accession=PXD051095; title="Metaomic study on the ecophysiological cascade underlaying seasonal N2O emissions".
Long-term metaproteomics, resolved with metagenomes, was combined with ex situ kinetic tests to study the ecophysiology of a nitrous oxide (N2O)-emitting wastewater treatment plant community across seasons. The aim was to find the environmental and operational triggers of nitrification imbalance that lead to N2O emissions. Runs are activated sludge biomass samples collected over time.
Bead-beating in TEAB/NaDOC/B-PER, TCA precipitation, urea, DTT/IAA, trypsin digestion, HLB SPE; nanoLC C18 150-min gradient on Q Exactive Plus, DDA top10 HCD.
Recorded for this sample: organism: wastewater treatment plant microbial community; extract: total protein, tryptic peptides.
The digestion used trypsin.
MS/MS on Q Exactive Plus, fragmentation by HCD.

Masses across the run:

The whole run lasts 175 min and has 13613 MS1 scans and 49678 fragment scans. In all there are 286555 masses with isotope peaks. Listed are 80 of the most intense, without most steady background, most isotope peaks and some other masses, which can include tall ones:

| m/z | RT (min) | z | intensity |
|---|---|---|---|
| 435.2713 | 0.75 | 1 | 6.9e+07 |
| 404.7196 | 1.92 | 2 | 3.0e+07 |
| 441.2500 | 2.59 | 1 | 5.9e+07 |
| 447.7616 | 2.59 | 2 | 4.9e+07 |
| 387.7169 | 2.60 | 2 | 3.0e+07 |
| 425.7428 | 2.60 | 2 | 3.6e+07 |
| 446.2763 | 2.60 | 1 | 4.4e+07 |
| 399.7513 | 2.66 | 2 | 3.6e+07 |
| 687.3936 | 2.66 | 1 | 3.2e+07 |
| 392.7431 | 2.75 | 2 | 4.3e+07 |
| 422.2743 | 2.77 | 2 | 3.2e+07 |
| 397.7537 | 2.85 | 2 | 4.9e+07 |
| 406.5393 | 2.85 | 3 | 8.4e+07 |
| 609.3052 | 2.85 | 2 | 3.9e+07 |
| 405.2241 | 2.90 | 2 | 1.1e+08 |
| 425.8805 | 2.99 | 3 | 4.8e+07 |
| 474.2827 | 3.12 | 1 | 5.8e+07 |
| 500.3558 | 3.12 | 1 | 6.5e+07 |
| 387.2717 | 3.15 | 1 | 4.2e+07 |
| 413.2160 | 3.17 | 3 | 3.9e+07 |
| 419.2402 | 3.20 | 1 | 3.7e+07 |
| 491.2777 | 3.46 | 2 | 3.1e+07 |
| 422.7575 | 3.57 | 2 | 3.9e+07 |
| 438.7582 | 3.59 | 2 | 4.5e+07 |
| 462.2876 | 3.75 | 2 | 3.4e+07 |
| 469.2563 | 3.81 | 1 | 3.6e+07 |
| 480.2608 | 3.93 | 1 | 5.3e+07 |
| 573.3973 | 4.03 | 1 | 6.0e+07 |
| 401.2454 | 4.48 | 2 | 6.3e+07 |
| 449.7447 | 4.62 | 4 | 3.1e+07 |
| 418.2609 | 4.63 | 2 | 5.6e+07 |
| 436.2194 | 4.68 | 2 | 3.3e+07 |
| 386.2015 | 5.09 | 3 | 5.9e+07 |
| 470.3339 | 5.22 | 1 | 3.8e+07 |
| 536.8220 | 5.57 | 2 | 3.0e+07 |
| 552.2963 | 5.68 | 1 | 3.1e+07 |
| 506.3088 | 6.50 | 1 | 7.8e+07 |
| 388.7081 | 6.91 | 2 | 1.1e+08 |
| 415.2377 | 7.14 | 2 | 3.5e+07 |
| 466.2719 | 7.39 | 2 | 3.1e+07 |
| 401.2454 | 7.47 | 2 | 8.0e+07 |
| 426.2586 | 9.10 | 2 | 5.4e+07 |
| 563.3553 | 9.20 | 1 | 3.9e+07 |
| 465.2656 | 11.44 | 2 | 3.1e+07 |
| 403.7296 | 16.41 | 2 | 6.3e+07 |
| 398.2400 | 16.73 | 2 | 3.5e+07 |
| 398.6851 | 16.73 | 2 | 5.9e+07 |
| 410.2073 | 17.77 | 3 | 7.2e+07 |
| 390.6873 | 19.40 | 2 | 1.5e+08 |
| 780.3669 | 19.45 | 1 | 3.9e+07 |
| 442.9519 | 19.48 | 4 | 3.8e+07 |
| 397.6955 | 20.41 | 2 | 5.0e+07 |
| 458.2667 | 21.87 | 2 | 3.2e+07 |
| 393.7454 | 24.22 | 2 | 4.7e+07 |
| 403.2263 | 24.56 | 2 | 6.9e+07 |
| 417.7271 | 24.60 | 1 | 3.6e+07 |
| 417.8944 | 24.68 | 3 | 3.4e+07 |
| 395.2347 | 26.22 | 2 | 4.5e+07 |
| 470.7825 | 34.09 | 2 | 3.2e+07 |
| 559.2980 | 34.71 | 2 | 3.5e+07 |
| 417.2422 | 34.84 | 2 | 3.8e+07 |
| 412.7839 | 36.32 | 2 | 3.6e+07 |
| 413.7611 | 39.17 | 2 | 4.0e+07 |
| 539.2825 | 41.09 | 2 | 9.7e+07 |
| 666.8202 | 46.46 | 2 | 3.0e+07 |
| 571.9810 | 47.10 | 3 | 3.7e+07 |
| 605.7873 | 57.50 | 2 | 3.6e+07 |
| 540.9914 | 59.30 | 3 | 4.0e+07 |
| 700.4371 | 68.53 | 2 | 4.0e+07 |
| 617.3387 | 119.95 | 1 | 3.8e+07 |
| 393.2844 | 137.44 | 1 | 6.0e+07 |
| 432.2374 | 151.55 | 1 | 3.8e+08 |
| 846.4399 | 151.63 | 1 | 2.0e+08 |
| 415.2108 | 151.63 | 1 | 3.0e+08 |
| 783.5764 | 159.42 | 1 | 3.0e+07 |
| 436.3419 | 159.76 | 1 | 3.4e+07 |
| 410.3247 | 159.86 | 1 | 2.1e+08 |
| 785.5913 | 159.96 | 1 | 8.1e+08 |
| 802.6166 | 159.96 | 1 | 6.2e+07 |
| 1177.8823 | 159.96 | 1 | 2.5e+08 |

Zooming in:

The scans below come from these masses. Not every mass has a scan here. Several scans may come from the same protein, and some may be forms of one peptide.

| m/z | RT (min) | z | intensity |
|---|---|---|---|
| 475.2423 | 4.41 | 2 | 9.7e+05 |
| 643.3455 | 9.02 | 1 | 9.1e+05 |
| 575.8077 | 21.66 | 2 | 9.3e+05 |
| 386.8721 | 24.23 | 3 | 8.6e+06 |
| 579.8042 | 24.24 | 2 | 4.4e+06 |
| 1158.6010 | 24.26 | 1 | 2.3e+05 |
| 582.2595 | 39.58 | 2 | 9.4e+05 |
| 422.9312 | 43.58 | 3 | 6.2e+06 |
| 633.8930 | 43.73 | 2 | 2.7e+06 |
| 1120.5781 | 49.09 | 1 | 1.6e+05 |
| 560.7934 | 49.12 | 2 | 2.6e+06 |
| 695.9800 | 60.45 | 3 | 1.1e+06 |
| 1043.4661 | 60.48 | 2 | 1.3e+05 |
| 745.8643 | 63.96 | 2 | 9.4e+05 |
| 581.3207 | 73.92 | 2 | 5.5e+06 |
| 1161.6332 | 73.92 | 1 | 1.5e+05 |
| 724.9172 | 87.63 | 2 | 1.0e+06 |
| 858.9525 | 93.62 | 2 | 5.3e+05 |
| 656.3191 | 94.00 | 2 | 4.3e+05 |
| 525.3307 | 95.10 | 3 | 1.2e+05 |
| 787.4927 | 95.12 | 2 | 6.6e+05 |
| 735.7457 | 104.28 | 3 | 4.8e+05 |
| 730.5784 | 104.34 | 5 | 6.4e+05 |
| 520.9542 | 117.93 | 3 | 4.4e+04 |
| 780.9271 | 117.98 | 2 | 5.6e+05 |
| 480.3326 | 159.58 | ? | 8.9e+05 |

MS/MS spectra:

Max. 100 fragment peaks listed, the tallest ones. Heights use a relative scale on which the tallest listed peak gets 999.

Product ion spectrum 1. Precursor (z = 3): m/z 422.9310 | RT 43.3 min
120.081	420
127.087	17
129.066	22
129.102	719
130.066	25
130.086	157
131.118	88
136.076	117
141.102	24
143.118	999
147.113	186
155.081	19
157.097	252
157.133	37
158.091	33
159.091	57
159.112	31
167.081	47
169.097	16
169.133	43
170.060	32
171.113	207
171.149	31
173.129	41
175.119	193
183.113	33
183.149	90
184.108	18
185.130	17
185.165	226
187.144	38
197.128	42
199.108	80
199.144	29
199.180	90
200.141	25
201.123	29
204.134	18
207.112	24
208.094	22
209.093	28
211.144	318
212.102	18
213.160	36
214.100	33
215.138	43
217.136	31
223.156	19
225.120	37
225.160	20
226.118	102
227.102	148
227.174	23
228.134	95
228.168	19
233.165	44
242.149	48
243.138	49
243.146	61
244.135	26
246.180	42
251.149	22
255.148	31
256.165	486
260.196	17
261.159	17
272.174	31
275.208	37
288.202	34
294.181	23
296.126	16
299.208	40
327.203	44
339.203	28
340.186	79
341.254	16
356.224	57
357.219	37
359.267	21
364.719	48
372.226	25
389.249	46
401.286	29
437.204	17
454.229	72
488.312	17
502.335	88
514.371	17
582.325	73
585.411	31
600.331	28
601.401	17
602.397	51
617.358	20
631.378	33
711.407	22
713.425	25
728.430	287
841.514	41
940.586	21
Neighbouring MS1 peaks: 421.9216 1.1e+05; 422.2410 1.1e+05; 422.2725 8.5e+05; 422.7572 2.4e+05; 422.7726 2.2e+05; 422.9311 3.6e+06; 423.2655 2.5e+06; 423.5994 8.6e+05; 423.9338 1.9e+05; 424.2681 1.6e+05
Marked peaks: y1 at 147.113 | y2 at 275.208 | y3 at 389.249 | y4 at 502.335 | y5 at 631.378 | y6 at 728.430 | y6 2+ at 364.719 | y7 at 841.514 | y8 at 940.586 | b2 at 171.113 | b3 at 228.134 | b4 at 327.203 | y1-H2O at 129.102 | y1-NH3 at 130.086 | y3-NH3 at 372.226 | y6-NH3 at 711.407 | a2 at 143.118 | a3 at 200.141 | a4 at 299.208 | VGV internal at 256.165 | IPE internal at 340.186 | PELN internal at 454.229 | PELNK internal at 582.325
Top hit: AVGVVIPELNKK
Conf.: firm
Next best: n/a
Source protein: Glyceraldehyde-3-phosphate dehydrogenase (SAMN06296273_1993, A0A285C095, Nitrosomonas ureae)

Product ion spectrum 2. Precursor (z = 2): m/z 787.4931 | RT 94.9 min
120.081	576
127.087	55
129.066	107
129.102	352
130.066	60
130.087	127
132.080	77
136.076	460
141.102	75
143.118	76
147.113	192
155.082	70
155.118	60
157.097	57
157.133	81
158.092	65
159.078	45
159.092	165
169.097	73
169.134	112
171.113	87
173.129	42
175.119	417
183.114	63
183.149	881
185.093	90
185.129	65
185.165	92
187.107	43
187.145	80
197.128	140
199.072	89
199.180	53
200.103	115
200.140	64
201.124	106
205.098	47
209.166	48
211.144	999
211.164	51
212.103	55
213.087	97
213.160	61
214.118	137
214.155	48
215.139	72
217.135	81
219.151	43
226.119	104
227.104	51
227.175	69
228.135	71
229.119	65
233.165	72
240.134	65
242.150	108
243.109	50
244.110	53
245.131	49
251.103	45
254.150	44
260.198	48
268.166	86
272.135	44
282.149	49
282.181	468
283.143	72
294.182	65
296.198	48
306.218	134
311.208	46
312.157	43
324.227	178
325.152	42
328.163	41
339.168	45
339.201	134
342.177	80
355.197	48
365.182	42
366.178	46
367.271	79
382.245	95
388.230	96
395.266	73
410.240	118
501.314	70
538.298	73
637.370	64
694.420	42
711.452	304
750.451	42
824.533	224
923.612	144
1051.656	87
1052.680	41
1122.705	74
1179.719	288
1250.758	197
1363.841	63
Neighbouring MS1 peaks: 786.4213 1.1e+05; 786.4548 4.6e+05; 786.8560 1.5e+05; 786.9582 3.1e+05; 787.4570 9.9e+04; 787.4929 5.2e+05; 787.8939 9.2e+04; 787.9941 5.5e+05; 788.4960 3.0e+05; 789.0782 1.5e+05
Marked peaks: y1 at 175.119 | y3 at 388.230 | y4 at 501.314 | y6 at 711.452 | y7 at 824.533 | y8 at 923.612 | y9 at 1051.656 | y10 at 1122.705 | y11 at 1179.719 | y12 at 1250.758 | y13 at 1363.841 | b2 at 211.144 | b3 at 324.227 | b4 at 395.266 | b8 at 750.451 | y1-NH3 at 158.092 | y2-NH3 at 272.135 | y6-NH3 at 694.420 | b3-H2O at 306.218 | a2 at 183.149 | a4 at 367.271 | AGA internal at 200.103 | LAG internal at 242.150 | PLA internal at 282.181 | AGAQ internal at 328.163 | PLAG internal at 339.201 | PLAGA internal at 410.240 | PLAGAQ internal at 538.298
Top hit: LPLAGAQVLPIIVNR
Conf.: firm
Next best: n/a
Source protein: C4-dicarboxylate ABC transporter substrate-binding protein (CRU78_00090, A0A6A7RN83, Candidatus Accumulibacter)

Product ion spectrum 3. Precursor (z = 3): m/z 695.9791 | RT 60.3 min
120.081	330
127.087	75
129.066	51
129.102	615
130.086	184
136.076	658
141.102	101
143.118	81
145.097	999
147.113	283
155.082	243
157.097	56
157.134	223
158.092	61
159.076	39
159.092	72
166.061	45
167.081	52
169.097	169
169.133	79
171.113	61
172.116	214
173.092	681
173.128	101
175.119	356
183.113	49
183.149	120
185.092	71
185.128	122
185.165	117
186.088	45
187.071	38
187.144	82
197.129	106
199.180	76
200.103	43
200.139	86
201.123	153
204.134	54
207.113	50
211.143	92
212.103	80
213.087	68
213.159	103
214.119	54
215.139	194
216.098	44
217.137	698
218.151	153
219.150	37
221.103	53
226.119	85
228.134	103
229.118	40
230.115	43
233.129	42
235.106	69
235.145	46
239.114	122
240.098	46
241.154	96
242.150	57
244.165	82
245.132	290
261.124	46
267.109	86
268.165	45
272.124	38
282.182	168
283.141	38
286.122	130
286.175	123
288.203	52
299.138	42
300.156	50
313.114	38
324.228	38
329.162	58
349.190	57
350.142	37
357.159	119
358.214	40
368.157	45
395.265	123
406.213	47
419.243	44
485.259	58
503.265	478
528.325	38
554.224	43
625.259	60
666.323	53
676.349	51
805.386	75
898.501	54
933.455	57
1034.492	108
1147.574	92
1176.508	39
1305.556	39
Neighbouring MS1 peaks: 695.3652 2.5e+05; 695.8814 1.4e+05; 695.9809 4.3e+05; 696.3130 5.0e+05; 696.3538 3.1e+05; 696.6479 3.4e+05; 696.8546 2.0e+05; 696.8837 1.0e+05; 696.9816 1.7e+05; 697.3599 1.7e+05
Marked peaks: y1 at 147.113 | y2 at 218.151 | y3 at 349.190 | y4 at 406.213 | y5 at 503.265 | y6 at 666.323 | y10 at 1176.508 | y11 at 1305.556 | b2 at 173.092 | b3 at 286.175 | y1-H2O at 129.102 | y1-NH3 at 130.086 | y2-H2O at 200.139 | y2-NH3 at 201.123 | b2-H2O at 155.082 | b3-H2O at 268.165 | a2 at 145.097 | IAG internal at 242.150 | PGM internal at 286.122 | PGMA internal at 357.159 | ETH internal at 368.157 | imm Y at 136.076
Top hit: TAIAGETHEYTDMYPGMAK
Conf.: firm
Next best: n/a
Source protein: Rubrerythrin (SAMN05216406_12316, A0A0S3AFT3, Nitrosomonas ureae)

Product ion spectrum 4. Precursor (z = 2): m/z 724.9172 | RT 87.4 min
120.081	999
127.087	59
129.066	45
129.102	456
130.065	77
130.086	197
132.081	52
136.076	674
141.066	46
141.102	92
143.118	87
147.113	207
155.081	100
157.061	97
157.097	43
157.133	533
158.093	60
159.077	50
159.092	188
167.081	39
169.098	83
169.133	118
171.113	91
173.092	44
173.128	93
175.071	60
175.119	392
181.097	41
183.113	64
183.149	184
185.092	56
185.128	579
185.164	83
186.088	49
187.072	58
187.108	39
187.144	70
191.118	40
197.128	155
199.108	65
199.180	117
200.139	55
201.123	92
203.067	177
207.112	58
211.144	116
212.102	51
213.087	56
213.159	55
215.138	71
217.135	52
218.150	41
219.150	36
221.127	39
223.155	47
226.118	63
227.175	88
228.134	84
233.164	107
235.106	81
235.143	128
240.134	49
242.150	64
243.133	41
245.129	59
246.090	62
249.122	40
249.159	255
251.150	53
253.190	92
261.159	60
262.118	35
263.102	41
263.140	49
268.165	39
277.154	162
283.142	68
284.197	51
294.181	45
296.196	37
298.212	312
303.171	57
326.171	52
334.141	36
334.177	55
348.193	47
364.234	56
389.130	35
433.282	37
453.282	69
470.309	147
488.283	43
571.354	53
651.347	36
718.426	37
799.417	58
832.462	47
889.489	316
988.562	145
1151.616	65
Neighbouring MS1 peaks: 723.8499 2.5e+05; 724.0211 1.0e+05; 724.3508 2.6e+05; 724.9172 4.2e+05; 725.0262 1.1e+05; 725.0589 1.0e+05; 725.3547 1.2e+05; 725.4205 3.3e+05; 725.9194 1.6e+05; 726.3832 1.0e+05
Marked peaks: y1 at 175.119 | y4 at 470.309 | y5 at 571.354 | y6 at 718.426 | y7 at 832.462 | y8 at 889.489 | y9 at 988.562 | y10 at 1151.616 | b2 at 185.128 | b3 at 298.212 | y1-NH3 at 158.093 | y4-NH3 at 453.282 | a2 at 157.133 | PVV internal at 296.196 | imm F at 120.081 | imm Y at 136.076
Top hit: AILYVGNFTPVVR
Conf.: firm
Next best: n/a
Source protein: 1,4-alpha-glucan branching enzyme GlgB (glgB, A0A5S4EIJ8, Candidatus Accumulibacter)

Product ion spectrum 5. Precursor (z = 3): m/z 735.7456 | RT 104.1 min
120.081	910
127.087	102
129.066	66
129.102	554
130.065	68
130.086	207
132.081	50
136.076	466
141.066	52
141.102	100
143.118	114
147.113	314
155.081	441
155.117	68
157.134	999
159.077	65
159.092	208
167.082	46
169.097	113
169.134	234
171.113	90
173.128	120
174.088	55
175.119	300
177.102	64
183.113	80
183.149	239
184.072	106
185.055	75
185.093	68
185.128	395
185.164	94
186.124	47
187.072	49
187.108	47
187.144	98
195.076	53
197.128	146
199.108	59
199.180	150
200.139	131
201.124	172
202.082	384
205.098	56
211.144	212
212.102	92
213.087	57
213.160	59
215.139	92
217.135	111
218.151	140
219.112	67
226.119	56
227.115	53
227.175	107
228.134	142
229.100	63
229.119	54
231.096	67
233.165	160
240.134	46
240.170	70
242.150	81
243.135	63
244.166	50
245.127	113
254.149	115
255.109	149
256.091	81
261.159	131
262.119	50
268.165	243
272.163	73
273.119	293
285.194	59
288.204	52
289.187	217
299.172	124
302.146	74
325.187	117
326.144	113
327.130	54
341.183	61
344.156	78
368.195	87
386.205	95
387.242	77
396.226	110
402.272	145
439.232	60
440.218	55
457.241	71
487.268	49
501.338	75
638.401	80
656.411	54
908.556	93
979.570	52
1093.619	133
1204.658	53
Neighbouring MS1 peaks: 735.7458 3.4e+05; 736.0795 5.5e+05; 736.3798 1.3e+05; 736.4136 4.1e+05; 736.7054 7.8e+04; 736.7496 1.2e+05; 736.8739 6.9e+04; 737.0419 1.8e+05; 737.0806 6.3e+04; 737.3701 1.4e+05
Marked peaks: y1 at 147.113 | y2 at 218.151 | y3 at 289.187 | y4 at 402.272 | y5 at 501.338 | y6 at 638.401 | y9 at 979.570 | y11 at 1093.619 | b2 at 185.128 | b3 at 299.172 | b4 at 386.205 | b5 at 457.241 | y1-H2O at 129.102 | y1-NH3 at 130.086 | y2-H2O at 200.139 | y2-NH3 at 201.124 | y3-NH3 at 272.163 | y12-NH3 at 1204.658 | b4-H2O at 368.195 | b5-H2O at 439.232 | b5-NH3 at 440.218 | a2 at 157.134 | GGP internal at 212.102 | NSA-H2O internal at 255.109 | PGL internal at 268.165 | NSA internal at 273.119 | GGPL internal at 325.187 | PGLQ internal at 396.226 | imm F at 120.081
Top hit: AINSAIFPGLQGGPLMHVIAAK
Conf.: firm
Next best: n/a
Source protein: Serine hydroxymethyltransferase (glyA2, A0A080M1E0, Candidatus Accumulibacter)

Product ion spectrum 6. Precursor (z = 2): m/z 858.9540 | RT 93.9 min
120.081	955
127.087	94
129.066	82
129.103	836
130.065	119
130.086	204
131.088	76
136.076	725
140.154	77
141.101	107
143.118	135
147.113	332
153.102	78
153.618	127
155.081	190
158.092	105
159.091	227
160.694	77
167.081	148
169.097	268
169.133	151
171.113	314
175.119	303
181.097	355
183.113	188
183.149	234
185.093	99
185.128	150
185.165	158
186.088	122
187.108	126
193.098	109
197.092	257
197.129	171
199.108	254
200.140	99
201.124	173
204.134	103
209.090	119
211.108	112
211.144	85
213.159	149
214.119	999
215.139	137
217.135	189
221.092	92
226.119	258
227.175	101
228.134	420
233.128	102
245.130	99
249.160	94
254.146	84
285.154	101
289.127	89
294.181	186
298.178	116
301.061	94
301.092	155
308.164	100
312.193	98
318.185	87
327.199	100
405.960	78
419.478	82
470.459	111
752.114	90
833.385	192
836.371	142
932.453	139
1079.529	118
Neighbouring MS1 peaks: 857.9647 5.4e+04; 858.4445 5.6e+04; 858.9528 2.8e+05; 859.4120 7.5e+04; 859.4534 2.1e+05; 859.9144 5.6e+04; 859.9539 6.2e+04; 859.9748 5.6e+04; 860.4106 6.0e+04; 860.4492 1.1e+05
Marked peaks: y1 at 147.113 | y2 at 204.134 | y9 at 833.385 | y10 at 932.453 | y11 at 1079.529 | b2 at 214.119 | b3 at 327.199 | y1-H2O at 129.103 | y1-NH3 at 130.086 | y2-NH3 at 187.108 | b2-NH3 at 197.092 | IPT-H2O internal at 294.181 | IPT internal at 312.193 | imm F at 120.081
Top hit: VNIPTIFVSGGPMEAGK
Conf.: good
Next best: n/a
Source protein: Dihydroxy-acid dehydratase (ilvD, A0A080M0H9, Candidatus Accumulibacter)

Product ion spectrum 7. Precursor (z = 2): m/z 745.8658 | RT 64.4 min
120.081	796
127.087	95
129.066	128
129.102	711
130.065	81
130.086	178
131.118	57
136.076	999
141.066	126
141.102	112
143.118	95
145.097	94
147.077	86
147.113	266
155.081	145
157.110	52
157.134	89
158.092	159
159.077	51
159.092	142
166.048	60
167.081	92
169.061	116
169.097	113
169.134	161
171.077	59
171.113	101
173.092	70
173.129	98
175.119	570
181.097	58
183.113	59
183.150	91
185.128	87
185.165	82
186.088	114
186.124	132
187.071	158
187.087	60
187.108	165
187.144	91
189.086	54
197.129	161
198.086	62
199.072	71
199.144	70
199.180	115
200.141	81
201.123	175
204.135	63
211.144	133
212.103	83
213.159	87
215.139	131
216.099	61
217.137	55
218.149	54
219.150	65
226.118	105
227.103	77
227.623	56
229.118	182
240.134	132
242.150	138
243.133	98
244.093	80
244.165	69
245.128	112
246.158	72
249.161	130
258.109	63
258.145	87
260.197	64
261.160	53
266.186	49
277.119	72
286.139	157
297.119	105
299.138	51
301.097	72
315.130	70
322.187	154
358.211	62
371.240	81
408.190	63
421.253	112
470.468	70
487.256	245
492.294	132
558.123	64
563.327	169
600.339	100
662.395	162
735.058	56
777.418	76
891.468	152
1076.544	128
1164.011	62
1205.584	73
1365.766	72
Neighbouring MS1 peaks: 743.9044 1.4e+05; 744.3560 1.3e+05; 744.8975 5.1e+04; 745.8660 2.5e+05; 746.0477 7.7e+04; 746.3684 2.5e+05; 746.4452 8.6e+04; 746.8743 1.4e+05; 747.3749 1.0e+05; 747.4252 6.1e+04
Marked peaks: y1 at 175.119 | y2 at 322.187 | y3 at 421.253 | y4 at 492.294 | y5 at 563.327 | y6 at 662.395 | y7 at 777.418 | y8 at 891.468 | y10 at 1076.544 | y11 at 1205.584 | b2 at 187.071 | b3 at 286.139 | y1-H2O at 157.110 | y1-NH3 at 158.092 | b2-H2O at 169.061 | a2 at 159.077 | a3 at 258.145 | VAA internal at 242.150 | EGQ-H2O internal at 297.119 | EGQ internal at 315.130 | imm F at 120.081
Top hit: ADVEGQNDVAAVFR
Conf.: firm
Next best: n/a
Source protein: Rubrerythrin (SAMN05216406_12316, A0A0S3AFT3, Nitrosomonas ureae)

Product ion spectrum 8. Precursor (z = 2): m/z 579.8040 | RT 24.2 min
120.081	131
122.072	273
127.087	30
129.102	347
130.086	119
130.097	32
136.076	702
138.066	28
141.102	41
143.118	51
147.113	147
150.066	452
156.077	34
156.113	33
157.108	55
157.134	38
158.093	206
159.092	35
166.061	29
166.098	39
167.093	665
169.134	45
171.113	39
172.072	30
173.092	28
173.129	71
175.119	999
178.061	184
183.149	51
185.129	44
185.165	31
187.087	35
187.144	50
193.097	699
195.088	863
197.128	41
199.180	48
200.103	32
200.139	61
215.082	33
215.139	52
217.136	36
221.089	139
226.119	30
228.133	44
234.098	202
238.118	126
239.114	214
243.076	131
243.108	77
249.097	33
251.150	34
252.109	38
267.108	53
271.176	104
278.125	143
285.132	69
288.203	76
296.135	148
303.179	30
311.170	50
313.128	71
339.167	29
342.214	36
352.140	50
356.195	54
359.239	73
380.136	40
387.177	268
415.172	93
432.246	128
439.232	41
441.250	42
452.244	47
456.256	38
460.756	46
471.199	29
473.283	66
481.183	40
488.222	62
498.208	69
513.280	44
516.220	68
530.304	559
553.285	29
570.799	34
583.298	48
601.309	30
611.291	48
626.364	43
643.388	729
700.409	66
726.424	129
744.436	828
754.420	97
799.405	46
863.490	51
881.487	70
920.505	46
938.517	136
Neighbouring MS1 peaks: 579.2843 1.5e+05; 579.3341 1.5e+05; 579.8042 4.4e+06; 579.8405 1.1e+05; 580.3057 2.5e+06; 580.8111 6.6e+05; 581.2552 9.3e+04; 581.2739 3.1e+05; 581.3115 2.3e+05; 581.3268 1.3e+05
Marked peaks: y1 at 175.119 | y2 at 288.203 | y3 at 359.239 | y4 at 473.283 | y5 at 530.304 | y6 at 643.388 | y7 at 744.436 | y8 at 881.487 | y8 2+ at 441.250 | y9 at 938.517 | b2 at 221.089 | b4 at 415.172 | b5 at 516.220 | y1-H2O at 157.108 | y1-NH3 at 158.093 | y2-NH3 at 271.176 | y3-NH3 at 342.214 | y4-NH3 at 456.256 | y5-NH3 at 513.280 | y6-NH3 at 626.364 | y7-H2O at 726.424 | y8-H2O at 863.490 | y8-H2O 2+ at 432.246 | y9-H2O at 920.505 | y9-H2O 2+ at 460.756 | b5-H2O at 498.208 | b6-H2O at 611.291 | a2 at 193.097 | a4 at 387.177 | a5 at 488.222 | parent-H2O 2+ at 570.799 | LG-CO internal at 143.118 | AL-CO internal at 157.134 | GH-CO internal at 167.093 | LG internal at 171.113 | GN internal at 172.072 | AL internal at 185.129 | TL-CO internal at 187.144 | GH internal at 195.088 | TL-H2O internal at 197.128 | TL internal at 215.139 | HT internal at 239.114 | GNA internal at 243.108 | GHT-H2O internal at 278.125 | GHT internal at 296.135 | LGNA internal at 356.195 | imm Y at 136.076
Top hit: GYGHTLGNALR
Conf.: firm
Next best: n/a
Source protein: DNA-directed RNA polymerase subunit alpha (rpoA, A0A6A7RWJ1, Candidatus Accumulibacter)

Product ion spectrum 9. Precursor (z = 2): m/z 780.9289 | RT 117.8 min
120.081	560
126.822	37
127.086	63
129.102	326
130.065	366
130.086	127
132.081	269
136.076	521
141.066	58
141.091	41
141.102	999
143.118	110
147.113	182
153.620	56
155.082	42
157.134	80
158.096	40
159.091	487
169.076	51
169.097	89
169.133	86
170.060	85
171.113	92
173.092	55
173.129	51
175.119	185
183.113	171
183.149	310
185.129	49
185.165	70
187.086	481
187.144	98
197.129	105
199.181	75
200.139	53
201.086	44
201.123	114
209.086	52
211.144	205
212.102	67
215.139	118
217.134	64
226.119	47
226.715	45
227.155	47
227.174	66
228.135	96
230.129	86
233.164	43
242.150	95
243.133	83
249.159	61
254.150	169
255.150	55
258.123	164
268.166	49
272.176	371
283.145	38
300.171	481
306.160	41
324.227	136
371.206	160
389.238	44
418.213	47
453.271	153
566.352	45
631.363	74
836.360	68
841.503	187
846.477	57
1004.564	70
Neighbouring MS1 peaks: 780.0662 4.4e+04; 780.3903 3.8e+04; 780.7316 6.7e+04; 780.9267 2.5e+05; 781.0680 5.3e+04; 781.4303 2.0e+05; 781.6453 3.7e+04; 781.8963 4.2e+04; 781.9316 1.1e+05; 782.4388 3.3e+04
Marked peaks: y1 at 147.113 | y3 at 389.238 | y5 at 631.363 | y7 at 841.503 | y8 at 1004.564 | b2 at 300.171 | b3 at 371.206 | y1-H2O at 129.102 | y1-NH3 at 130.086 | a2 at 272.176 | PIL internal at 324.227 | PILE internal at 453.271 | PILEL internal at 566.352 | imm Y at 136.076 | imm W at 159.091
Top hit: LWAWYPILELEK
Conf.: firm
Next best: n/a
Source protein: Cytochrome c oxidase (B(O/a)3-type) chain II (ACCUM_0636, A0A5S4EK33, Candidatus Accumulibacter)

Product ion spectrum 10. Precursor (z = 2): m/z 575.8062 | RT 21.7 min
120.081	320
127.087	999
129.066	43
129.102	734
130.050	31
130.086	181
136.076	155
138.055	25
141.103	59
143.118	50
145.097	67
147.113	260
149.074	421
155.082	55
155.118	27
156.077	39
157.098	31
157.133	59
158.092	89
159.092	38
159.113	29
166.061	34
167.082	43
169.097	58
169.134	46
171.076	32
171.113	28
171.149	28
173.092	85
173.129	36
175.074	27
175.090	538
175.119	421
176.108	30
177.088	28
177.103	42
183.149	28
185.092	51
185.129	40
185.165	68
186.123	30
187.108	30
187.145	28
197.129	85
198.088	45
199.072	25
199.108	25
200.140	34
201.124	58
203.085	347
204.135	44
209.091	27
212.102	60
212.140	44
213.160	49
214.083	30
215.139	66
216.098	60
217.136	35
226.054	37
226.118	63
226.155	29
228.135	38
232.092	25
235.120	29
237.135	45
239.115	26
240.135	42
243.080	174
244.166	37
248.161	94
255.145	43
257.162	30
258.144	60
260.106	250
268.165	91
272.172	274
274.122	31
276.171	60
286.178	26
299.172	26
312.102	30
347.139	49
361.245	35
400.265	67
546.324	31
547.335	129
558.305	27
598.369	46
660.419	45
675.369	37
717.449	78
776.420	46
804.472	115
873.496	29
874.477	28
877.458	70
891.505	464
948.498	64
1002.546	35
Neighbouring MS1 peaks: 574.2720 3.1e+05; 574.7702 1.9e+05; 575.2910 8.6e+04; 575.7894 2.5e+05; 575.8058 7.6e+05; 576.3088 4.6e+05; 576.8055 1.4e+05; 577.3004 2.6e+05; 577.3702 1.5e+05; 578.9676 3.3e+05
Marked peaks: y1 at 175.119 | y2 at 272.172 | y3 at 400.265 | y4 at 547.335 | y5 at 660.419 | y7 at 804.472 | y8 at 891.505 | b2 at 260.106 | b3 at 347.139 | y1-NH3 at 158.092 | y2-NH3 at 255.145 | y8-H2O at 873.496 | y8-NH3 at 874.477 | b2-NH3 at 243.080 | SSG-H2O internal at 214.083 | SSG internal at 232.092 | SGL-H2O internal at 240.135 | SGL internal at 258.144 | imm F at 120.081
Top hit: MQSSGLFKPR
Conf.: firm
Next best: n/a
Source protein: DNA-directed RNA polymerase subunit alpha (rpoA, A0A6A7RWJ1, Candidatus Accumulibacter)

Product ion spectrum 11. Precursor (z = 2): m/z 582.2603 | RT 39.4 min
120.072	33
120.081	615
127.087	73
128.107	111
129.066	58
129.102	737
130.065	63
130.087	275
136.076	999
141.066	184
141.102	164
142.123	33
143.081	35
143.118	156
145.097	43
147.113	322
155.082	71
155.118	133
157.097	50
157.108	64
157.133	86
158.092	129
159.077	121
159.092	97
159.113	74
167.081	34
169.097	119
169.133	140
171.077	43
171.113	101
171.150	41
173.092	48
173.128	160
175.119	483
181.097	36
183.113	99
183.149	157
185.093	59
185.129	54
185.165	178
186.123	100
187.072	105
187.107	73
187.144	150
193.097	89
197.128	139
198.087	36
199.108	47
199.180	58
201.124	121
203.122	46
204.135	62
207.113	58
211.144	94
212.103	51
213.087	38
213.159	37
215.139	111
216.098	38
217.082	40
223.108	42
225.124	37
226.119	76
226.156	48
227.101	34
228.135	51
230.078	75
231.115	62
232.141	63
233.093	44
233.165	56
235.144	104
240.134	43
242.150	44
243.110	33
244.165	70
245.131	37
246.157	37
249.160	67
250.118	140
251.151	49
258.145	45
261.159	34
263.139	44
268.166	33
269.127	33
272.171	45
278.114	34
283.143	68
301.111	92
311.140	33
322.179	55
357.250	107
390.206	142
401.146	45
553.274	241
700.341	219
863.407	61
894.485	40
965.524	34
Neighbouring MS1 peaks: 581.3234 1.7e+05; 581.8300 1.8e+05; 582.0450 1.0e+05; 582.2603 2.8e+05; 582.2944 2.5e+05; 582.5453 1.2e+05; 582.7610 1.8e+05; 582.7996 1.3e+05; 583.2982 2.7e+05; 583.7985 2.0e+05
Marked peaks: y1 at 175.119 | y2 at 232.141 | y4 at 390.206 | y5 at 553.274 | y6 at 700.341 | y7 at 863.407 | b2 at 187.072 | b3 at 301.111 | y1-H2O at 157.108 | y1-NH3 at 158.092 | a2 at 159.077 | GTG-H2O internal at 198.087 | GTG internal at 216.098 | imm F at 120.081 | imm Y at 136.076
Top hit: ADNYFYGTGR
Conf.: good
Next best: n/a
Source protein: Small ribosomal subunit protein uS9 (rpsI, A0ABX1TYS5, Candidatus Accumulibacter)

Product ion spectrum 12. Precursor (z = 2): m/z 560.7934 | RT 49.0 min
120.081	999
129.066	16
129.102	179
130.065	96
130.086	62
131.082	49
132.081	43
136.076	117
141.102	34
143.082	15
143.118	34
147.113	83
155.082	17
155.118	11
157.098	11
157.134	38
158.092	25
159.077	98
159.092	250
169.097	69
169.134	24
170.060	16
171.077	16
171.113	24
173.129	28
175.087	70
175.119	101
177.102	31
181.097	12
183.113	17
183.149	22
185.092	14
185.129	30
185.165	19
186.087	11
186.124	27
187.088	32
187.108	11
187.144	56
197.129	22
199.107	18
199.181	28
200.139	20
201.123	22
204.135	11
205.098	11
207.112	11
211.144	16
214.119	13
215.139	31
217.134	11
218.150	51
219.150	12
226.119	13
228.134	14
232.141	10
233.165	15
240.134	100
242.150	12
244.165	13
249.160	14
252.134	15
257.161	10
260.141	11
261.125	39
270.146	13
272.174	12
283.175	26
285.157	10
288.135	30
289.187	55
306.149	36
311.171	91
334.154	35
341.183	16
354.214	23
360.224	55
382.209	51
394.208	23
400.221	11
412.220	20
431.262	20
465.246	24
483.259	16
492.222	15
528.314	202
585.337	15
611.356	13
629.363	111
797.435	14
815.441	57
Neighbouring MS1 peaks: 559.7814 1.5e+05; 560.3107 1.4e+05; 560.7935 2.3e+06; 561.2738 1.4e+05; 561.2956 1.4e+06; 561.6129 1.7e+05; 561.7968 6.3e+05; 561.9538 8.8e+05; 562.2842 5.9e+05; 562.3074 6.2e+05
Marked peaks: y1 at 147.113 | y2 at 218.150 | y3 at 289.187 | y4 at 360.224 | y5 at 431.262 | y6 at 528.314 | y7 at 629.363 | y8 at 815.441 | b2 at 159.077 | b4 at 492.222 | y1-H2O at 129.102 | y1-NH3 at 130.086 | y2-H2O at 200.139 | y2-NH3 at 201.123 | y7-H2O at 611.356 | y8-H2O at 797.435 | b3-H2O at 288.135 | a2 at 131.082 | PA-CO internal at 141.102 | AA internal at 143.082 | PA internal at 169.097 | TP-CO internal at 171.113 | GF-CO internal at 177.102 | TP-H2O internal at 181.097 | TP internal at 199.107 | GF internal at 205.098 | AAA internal at 214.119 | PAA internal at 240.134 | TPA-H2O internal at 252.134 | TPA internal at 270.146 | AAAA internal at 285.157 | PAAA internal at 311.171 | FW internal at 334.154 | TPAA internal at 341.183 | PAAAA internal at 382.209 | imm F at 120.081 | imm W at 159.092
Top hit: TGFWTPAAAAK
Conf.: firm
Next best: n/a
Source protein: a variant or close relative of Outer membrane protein A (ACCUM_4514, A0A5S4ELK1, Candidatus Accumulibacter)

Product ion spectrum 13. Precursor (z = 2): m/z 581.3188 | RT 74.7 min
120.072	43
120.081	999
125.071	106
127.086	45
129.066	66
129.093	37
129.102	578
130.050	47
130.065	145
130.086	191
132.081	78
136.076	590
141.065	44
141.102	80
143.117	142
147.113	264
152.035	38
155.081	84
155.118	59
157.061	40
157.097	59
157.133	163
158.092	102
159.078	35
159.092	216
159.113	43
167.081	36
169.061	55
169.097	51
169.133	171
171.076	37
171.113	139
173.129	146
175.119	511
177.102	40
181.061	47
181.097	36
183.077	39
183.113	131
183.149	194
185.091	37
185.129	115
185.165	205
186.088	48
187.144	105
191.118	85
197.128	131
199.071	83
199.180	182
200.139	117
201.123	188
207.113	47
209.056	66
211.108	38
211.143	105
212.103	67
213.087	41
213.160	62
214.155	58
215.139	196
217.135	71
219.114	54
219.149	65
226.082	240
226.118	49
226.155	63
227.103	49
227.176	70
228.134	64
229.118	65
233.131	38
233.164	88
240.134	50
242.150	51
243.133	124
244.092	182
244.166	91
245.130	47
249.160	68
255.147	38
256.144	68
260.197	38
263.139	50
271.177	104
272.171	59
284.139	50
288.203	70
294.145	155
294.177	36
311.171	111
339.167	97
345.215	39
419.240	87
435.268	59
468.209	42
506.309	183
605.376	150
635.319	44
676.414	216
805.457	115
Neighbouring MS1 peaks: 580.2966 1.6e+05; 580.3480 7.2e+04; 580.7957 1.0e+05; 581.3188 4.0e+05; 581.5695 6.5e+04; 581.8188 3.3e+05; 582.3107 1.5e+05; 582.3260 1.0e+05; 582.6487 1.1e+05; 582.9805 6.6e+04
Marked peaks: y1 at 175.119 | y2 at 288.203 | y3 at 435.268 | y4 at 506.309 | y5 at 605.376 | y6 at 676.414 | y7 at 805.457 | b2 at 244.092 | y1-NH3 at 158.092 | y2-NH3 at 271.177 | b2-H2O at 226.082 | b3-H2O at 339.167 | b4-H2O at 468.209 | AVA internal at 242.150 | imm F at 120.081
Top hit: ENLEAVAFLR
Conf.: firm
Next best: n/a
Source protein: 1,4-alpha-glucan branching enzyme GlgB (glgB, A0A5S4EIJ8, Candidatus Accumulibacter)

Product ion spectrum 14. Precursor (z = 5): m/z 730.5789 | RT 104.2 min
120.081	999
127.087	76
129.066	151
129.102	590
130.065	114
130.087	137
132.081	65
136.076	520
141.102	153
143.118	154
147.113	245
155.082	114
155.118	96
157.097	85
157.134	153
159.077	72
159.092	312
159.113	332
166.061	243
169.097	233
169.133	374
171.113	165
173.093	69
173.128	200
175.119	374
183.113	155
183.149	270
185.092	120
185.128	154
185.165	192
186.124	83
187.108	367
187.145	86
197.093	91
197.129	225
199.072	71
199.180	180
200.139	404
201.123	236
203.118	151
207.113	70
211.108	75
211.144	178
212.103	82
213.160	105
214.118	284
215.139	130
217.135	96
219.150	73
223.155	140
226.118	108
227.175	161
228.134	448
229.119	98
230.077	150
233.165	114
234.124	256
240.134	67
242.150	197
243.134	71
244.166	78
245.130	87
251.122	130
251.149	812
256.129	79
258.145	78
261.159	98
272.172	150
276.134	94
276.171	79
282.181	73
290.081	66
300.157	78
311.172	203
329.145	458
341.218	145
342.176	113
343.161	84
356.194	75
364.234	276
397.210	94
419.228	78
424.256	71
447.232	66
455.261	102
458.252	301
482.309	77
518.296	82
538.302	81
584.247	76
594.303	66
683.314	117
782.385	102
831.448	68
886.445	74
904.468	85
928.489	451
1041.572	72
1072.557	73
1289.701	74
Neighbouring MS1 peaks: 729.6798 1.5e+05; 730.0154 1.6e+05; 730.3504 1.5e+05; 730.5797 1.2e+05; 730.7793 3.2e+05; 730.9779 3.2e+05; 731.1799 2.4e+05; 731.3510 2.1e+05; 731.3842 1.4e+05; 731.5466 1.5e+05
Marked peaks: y1 at 147.113 | y3 2+ at 173.128 | y4 at 482.309 | y8 at 928.489 | y9 at 1041.572 | b2 at 251.149 | b3 at 364.234 | b5 at 538.302 | y1-H2O at 129.102 | y1-NH3 at 130.087 | a2 at 223.155 | PVN internal at 311.172 | INI internal at 341.218 | NIN internal at 342.176 | NIQ internal at 356.194 | PVNI internal at 424.256 | NINI internal at 455.261 | PGYEH internal at 584.247 | PGYEHV internal at 683.314 | imm F at 120.081 | imm Y at 136.076
Top hit: IHLSSMDYNHGFSLQPVNINIQVIPGYEHVVK
Conf.: good
Next best: n/a
Source protein: Cytochrome c oxidase (B(O/a)3-type) chain II (ACCUM_0636, A0A5S4EK33, Candidatus Accumulibacter)

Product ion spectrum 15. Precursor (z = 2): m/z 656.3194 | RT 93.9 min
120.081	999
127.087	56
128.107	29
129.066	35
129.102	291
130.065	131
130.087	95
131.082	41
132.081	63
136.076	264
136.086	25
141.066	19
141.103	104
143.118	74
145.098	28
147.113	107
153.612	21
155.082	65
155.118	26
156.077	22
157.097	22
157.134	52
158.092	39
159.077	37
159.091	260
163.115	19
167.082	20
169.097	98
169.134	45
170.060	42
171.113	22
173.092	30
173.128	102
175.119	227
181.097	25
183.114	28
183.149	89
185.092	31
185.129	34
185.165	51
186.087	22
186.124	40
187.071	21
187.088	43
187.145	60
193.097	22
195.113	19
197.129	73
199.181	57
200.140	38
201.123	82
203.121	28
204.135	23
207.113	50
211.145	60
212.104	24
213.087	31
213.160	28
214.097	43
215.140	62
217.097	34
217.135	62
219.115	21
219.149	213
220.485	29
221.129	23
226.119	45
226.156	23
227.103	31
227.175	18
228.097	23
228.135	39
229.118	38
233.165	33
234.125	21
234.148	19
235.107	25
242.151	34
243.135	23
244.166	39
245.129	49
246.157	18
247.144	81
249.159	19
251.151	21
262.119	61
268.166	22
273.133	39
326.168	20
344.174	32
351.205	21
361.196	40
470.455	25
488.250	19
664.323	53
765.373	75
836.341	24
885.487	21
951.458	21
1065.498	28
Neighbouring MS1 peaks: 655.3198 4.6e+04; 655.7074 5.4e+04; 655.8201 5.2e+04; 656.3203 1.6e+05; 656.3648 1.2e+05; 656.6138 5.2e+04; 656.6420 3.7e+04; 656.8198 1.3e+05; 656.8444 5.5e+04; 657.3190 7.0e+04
Marked peaks: y1 at 175.119 | y2 at 361.196 | y5 at 664.323 | y6 at 765.373 | y8 at 1065.498 | b2 at 247.144 | y1-NH3 at 158.092 | y2-NH3 at 344.174 | a2 at 219.149 | imm F at 120.081 | imm W at 159.091
Top hit: VFNWTATMWR
Conf.: firm
Next best: n/a
Source protein: Cytochrome c oxidase subunit 1 (SAMN05421863_102044, A0A1I4PIE2, Nitrosomonas communis)

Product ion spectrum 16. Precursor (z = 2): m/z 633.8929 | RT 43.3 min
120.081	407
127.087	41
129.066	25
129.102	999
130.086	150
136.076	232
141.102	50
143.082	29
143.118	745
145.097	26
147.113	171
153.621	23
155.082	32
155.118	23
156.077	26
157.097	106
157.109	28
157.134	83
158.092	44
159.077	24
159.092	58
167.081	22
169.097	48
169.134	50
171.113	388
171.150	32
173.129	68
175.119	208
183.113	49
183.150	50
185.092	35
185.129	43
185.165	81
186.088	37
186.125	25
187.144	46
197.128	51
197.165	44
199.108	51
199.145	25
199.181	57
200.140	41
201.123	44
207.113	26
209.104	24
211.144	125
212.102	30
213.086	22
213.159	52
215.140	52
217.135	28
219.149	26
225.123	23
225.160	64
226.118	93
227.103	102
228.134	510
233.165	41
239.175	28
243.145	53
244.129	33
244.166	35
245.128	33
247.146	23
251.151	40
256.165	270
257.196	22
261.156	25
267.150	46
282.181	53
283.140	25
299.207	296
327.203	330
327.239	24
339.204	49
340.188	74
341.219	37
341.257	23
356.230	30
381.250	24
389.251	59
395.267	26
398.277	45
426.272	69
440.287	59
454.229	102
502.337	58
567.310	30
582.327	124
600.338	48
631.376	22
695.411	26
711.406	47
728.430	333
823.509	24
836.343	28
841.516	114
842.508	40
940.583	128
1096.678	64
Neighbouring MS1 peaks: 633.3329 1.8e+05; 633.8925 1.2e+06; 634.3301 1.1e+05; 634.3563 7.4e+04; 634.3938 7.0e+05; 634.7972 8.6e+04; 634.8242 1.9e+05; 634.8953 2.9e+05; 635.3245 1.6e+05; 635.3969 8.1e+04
The same neutral mass as scan 1, in a different charge state and at about the same time. Shared peaks include scan 1's b4, y1, y3, y4, y5, y6, y7 and y8.
Marked peaks: y1 at 147.113 | y3 at 389.251 | y4 at 502.337 | y5 at 631.376 | y6 at 728.430 | y7 at 841.516 | y8 at 940.583 | y10 at 1096.678 | b2 at 171.113 | b3 at 228.134 | b4 at 327.203 | b5 at 426.272 | y1-H2O at 129.102 | y1-NH3 at 130.086 | y2-H2O at 257.196 | y6-NH3 at 711.406 | y7-H2O at 823.509 | a2 at 143.118 | a3 at 200.140 | a4 at 299.207 | a5 at 398.277 | VGV internal at 256.165 | IPE internal at 340.188 | LNK internal at 356.230 | PELN internal at 454.229 | PELNK internal at 582.327
Top hit: AVGVVIPELNKK
Conf.: firm
Next best: n/a
Source protein: Glyceraldehyde-3-phosphate dehydrogenase (SAMN06296273_1993, A0A285C095, Nitrosomonas ureae)

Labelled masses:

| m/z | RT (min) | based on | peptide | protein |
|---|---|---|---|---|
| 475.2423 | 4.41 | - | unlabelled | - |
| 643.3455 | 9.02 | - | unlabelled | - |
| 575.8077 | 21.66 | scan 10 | MQSSGLFKPR | rpoA |
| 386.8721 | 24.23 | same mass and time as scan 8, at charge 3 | GYGHTLGNALR | rpoA |
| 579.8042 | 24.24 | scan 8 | GYGHTLGNALR | rpoA |
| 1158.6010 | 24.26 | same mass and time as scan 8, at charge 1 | GYGHTLGNALR | rpoA |
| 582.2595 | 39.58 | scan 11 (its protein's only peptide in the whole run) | ADNYFYGTGR | rpsI (rests on one peptide) |
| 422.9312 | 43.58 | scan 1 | AVGVVIPELNKK | Glyceraldehyde-3-phosphate dehydrogenase (A0A285C095) |
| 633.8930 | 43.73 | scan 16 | AVGVVIPELNKK | Glyceraldehyde-3-phosphate dehydrogenase (A0A285C095) |
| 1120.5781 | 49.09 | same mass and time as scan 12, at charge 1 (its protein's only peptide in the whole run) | TGFWTPAAAAK | a variant or close relative of Outer membrane protein A (A0A5S4ELK1) (rests on one peptide) |
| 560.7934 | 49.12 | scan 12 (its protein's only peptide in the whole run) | TGFWTPAAAAK | a variant or close relative of Outer membrane protein A (A0A5S4ELK1) (rests on one peptide) |
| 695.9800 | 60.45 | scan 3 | TAIAGETHEYTDMYPGMAK | Rubrerythrin (A0A0S3AFT3) |
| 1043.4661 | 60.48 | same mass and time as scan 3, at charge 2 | TAIAGETHEYTDMYPGMAK | Rubrerythrin (A0A0S3AFT3) |
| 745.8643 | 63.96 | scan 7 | ADVEGQNDVAAVFR | Rubrerythrin (A0A0S3AFT3) |
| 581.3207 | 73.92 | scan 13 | ENLEAVAFLR | glgB |
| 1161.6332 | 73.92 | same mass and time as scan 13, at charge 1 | ENLEAVAFLR | glgB |
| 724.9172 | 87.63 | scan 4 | AILYVGNFTPVVR | glgB |
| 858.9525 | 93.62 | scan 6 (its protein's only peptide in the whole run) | VNIPTIFVSGGPMEAGK | ilvD (rests on one peptide) |
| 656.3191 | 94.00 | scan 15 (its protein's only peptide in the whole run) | VFNWTATMWR | Cytochrome c oxidase subunit 1 (A0A1I4PIE2) (rests on one peptide) |
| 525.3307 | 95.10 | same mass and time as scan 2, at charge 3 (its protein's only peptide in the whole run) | LPLAGAQVLPIIVNR | C4-dicarboxylate ABC transporter substrate-binding protein (A0A6A7RN83) (rests on one peptide) |
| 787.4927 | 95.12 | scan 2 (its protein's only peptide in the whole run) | LPLAGAQVLPIIVNR | C4-dicarboxylate ABC transporter substrate-binding protein (A0A6A7RN83) (rests on one peptide) |
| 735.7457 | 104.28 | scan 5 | AINSAIFPGLQGGPLMHVIAAK | glyA2 |
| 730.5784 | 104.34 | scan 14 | IHLSSMDYNHGFSLQPVNINIQVIPGYEHVVK | Cytochrome c oxidase (B(O/a)3-type) chain II (A0A5S4EK33) |
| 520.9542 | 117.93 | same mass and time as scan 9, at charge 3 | LWAWYPILELEK | Cytochrome c oxidase (B(O/a)3-type) chain II (A0A5S4EK33) |
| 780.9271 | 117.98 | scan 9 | LWAWYPILELEK | Cytochrome c oxidase (B(O/a)3-type) chain II (A0A5S4EK33) |
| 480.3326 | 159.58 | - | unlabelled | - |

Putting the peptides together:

- Scans 3 and 7: 2 peptides of Rubrerythrin (SAMN05216406_12316, A0A0S3AFT3, Nitrosomonas ureae). These scans cover residues 33-46 and 84-102 of its 139 residues.
- Scans 4 and 13: 2 peptides of 1,4-alpha-glucan branching enzyme GlgB (glgB, A0A5S4EIJ8, Candidatus Accumulibacter). These scans cover residues 431-440 and 649-661 of its 727 residues.
- Scans 8 and 10: 2 peptides of DNA-directed RNA polymerase subunit alpha (rpoA, A0A6A7RWJ1, Candidatus Accumulibacter). These scans cover residues 1-10 and 32-42 of its 324 residues.
- Scans 9 and 14: 2 peptides of Cytochrome c oxidase (B(O/a)3-type) chain II (ACCUM_0636, A0A5S4EK33, Candidatus Accumulibacter). These scans cover residues 100-111 and 117-148 of its 179 residues.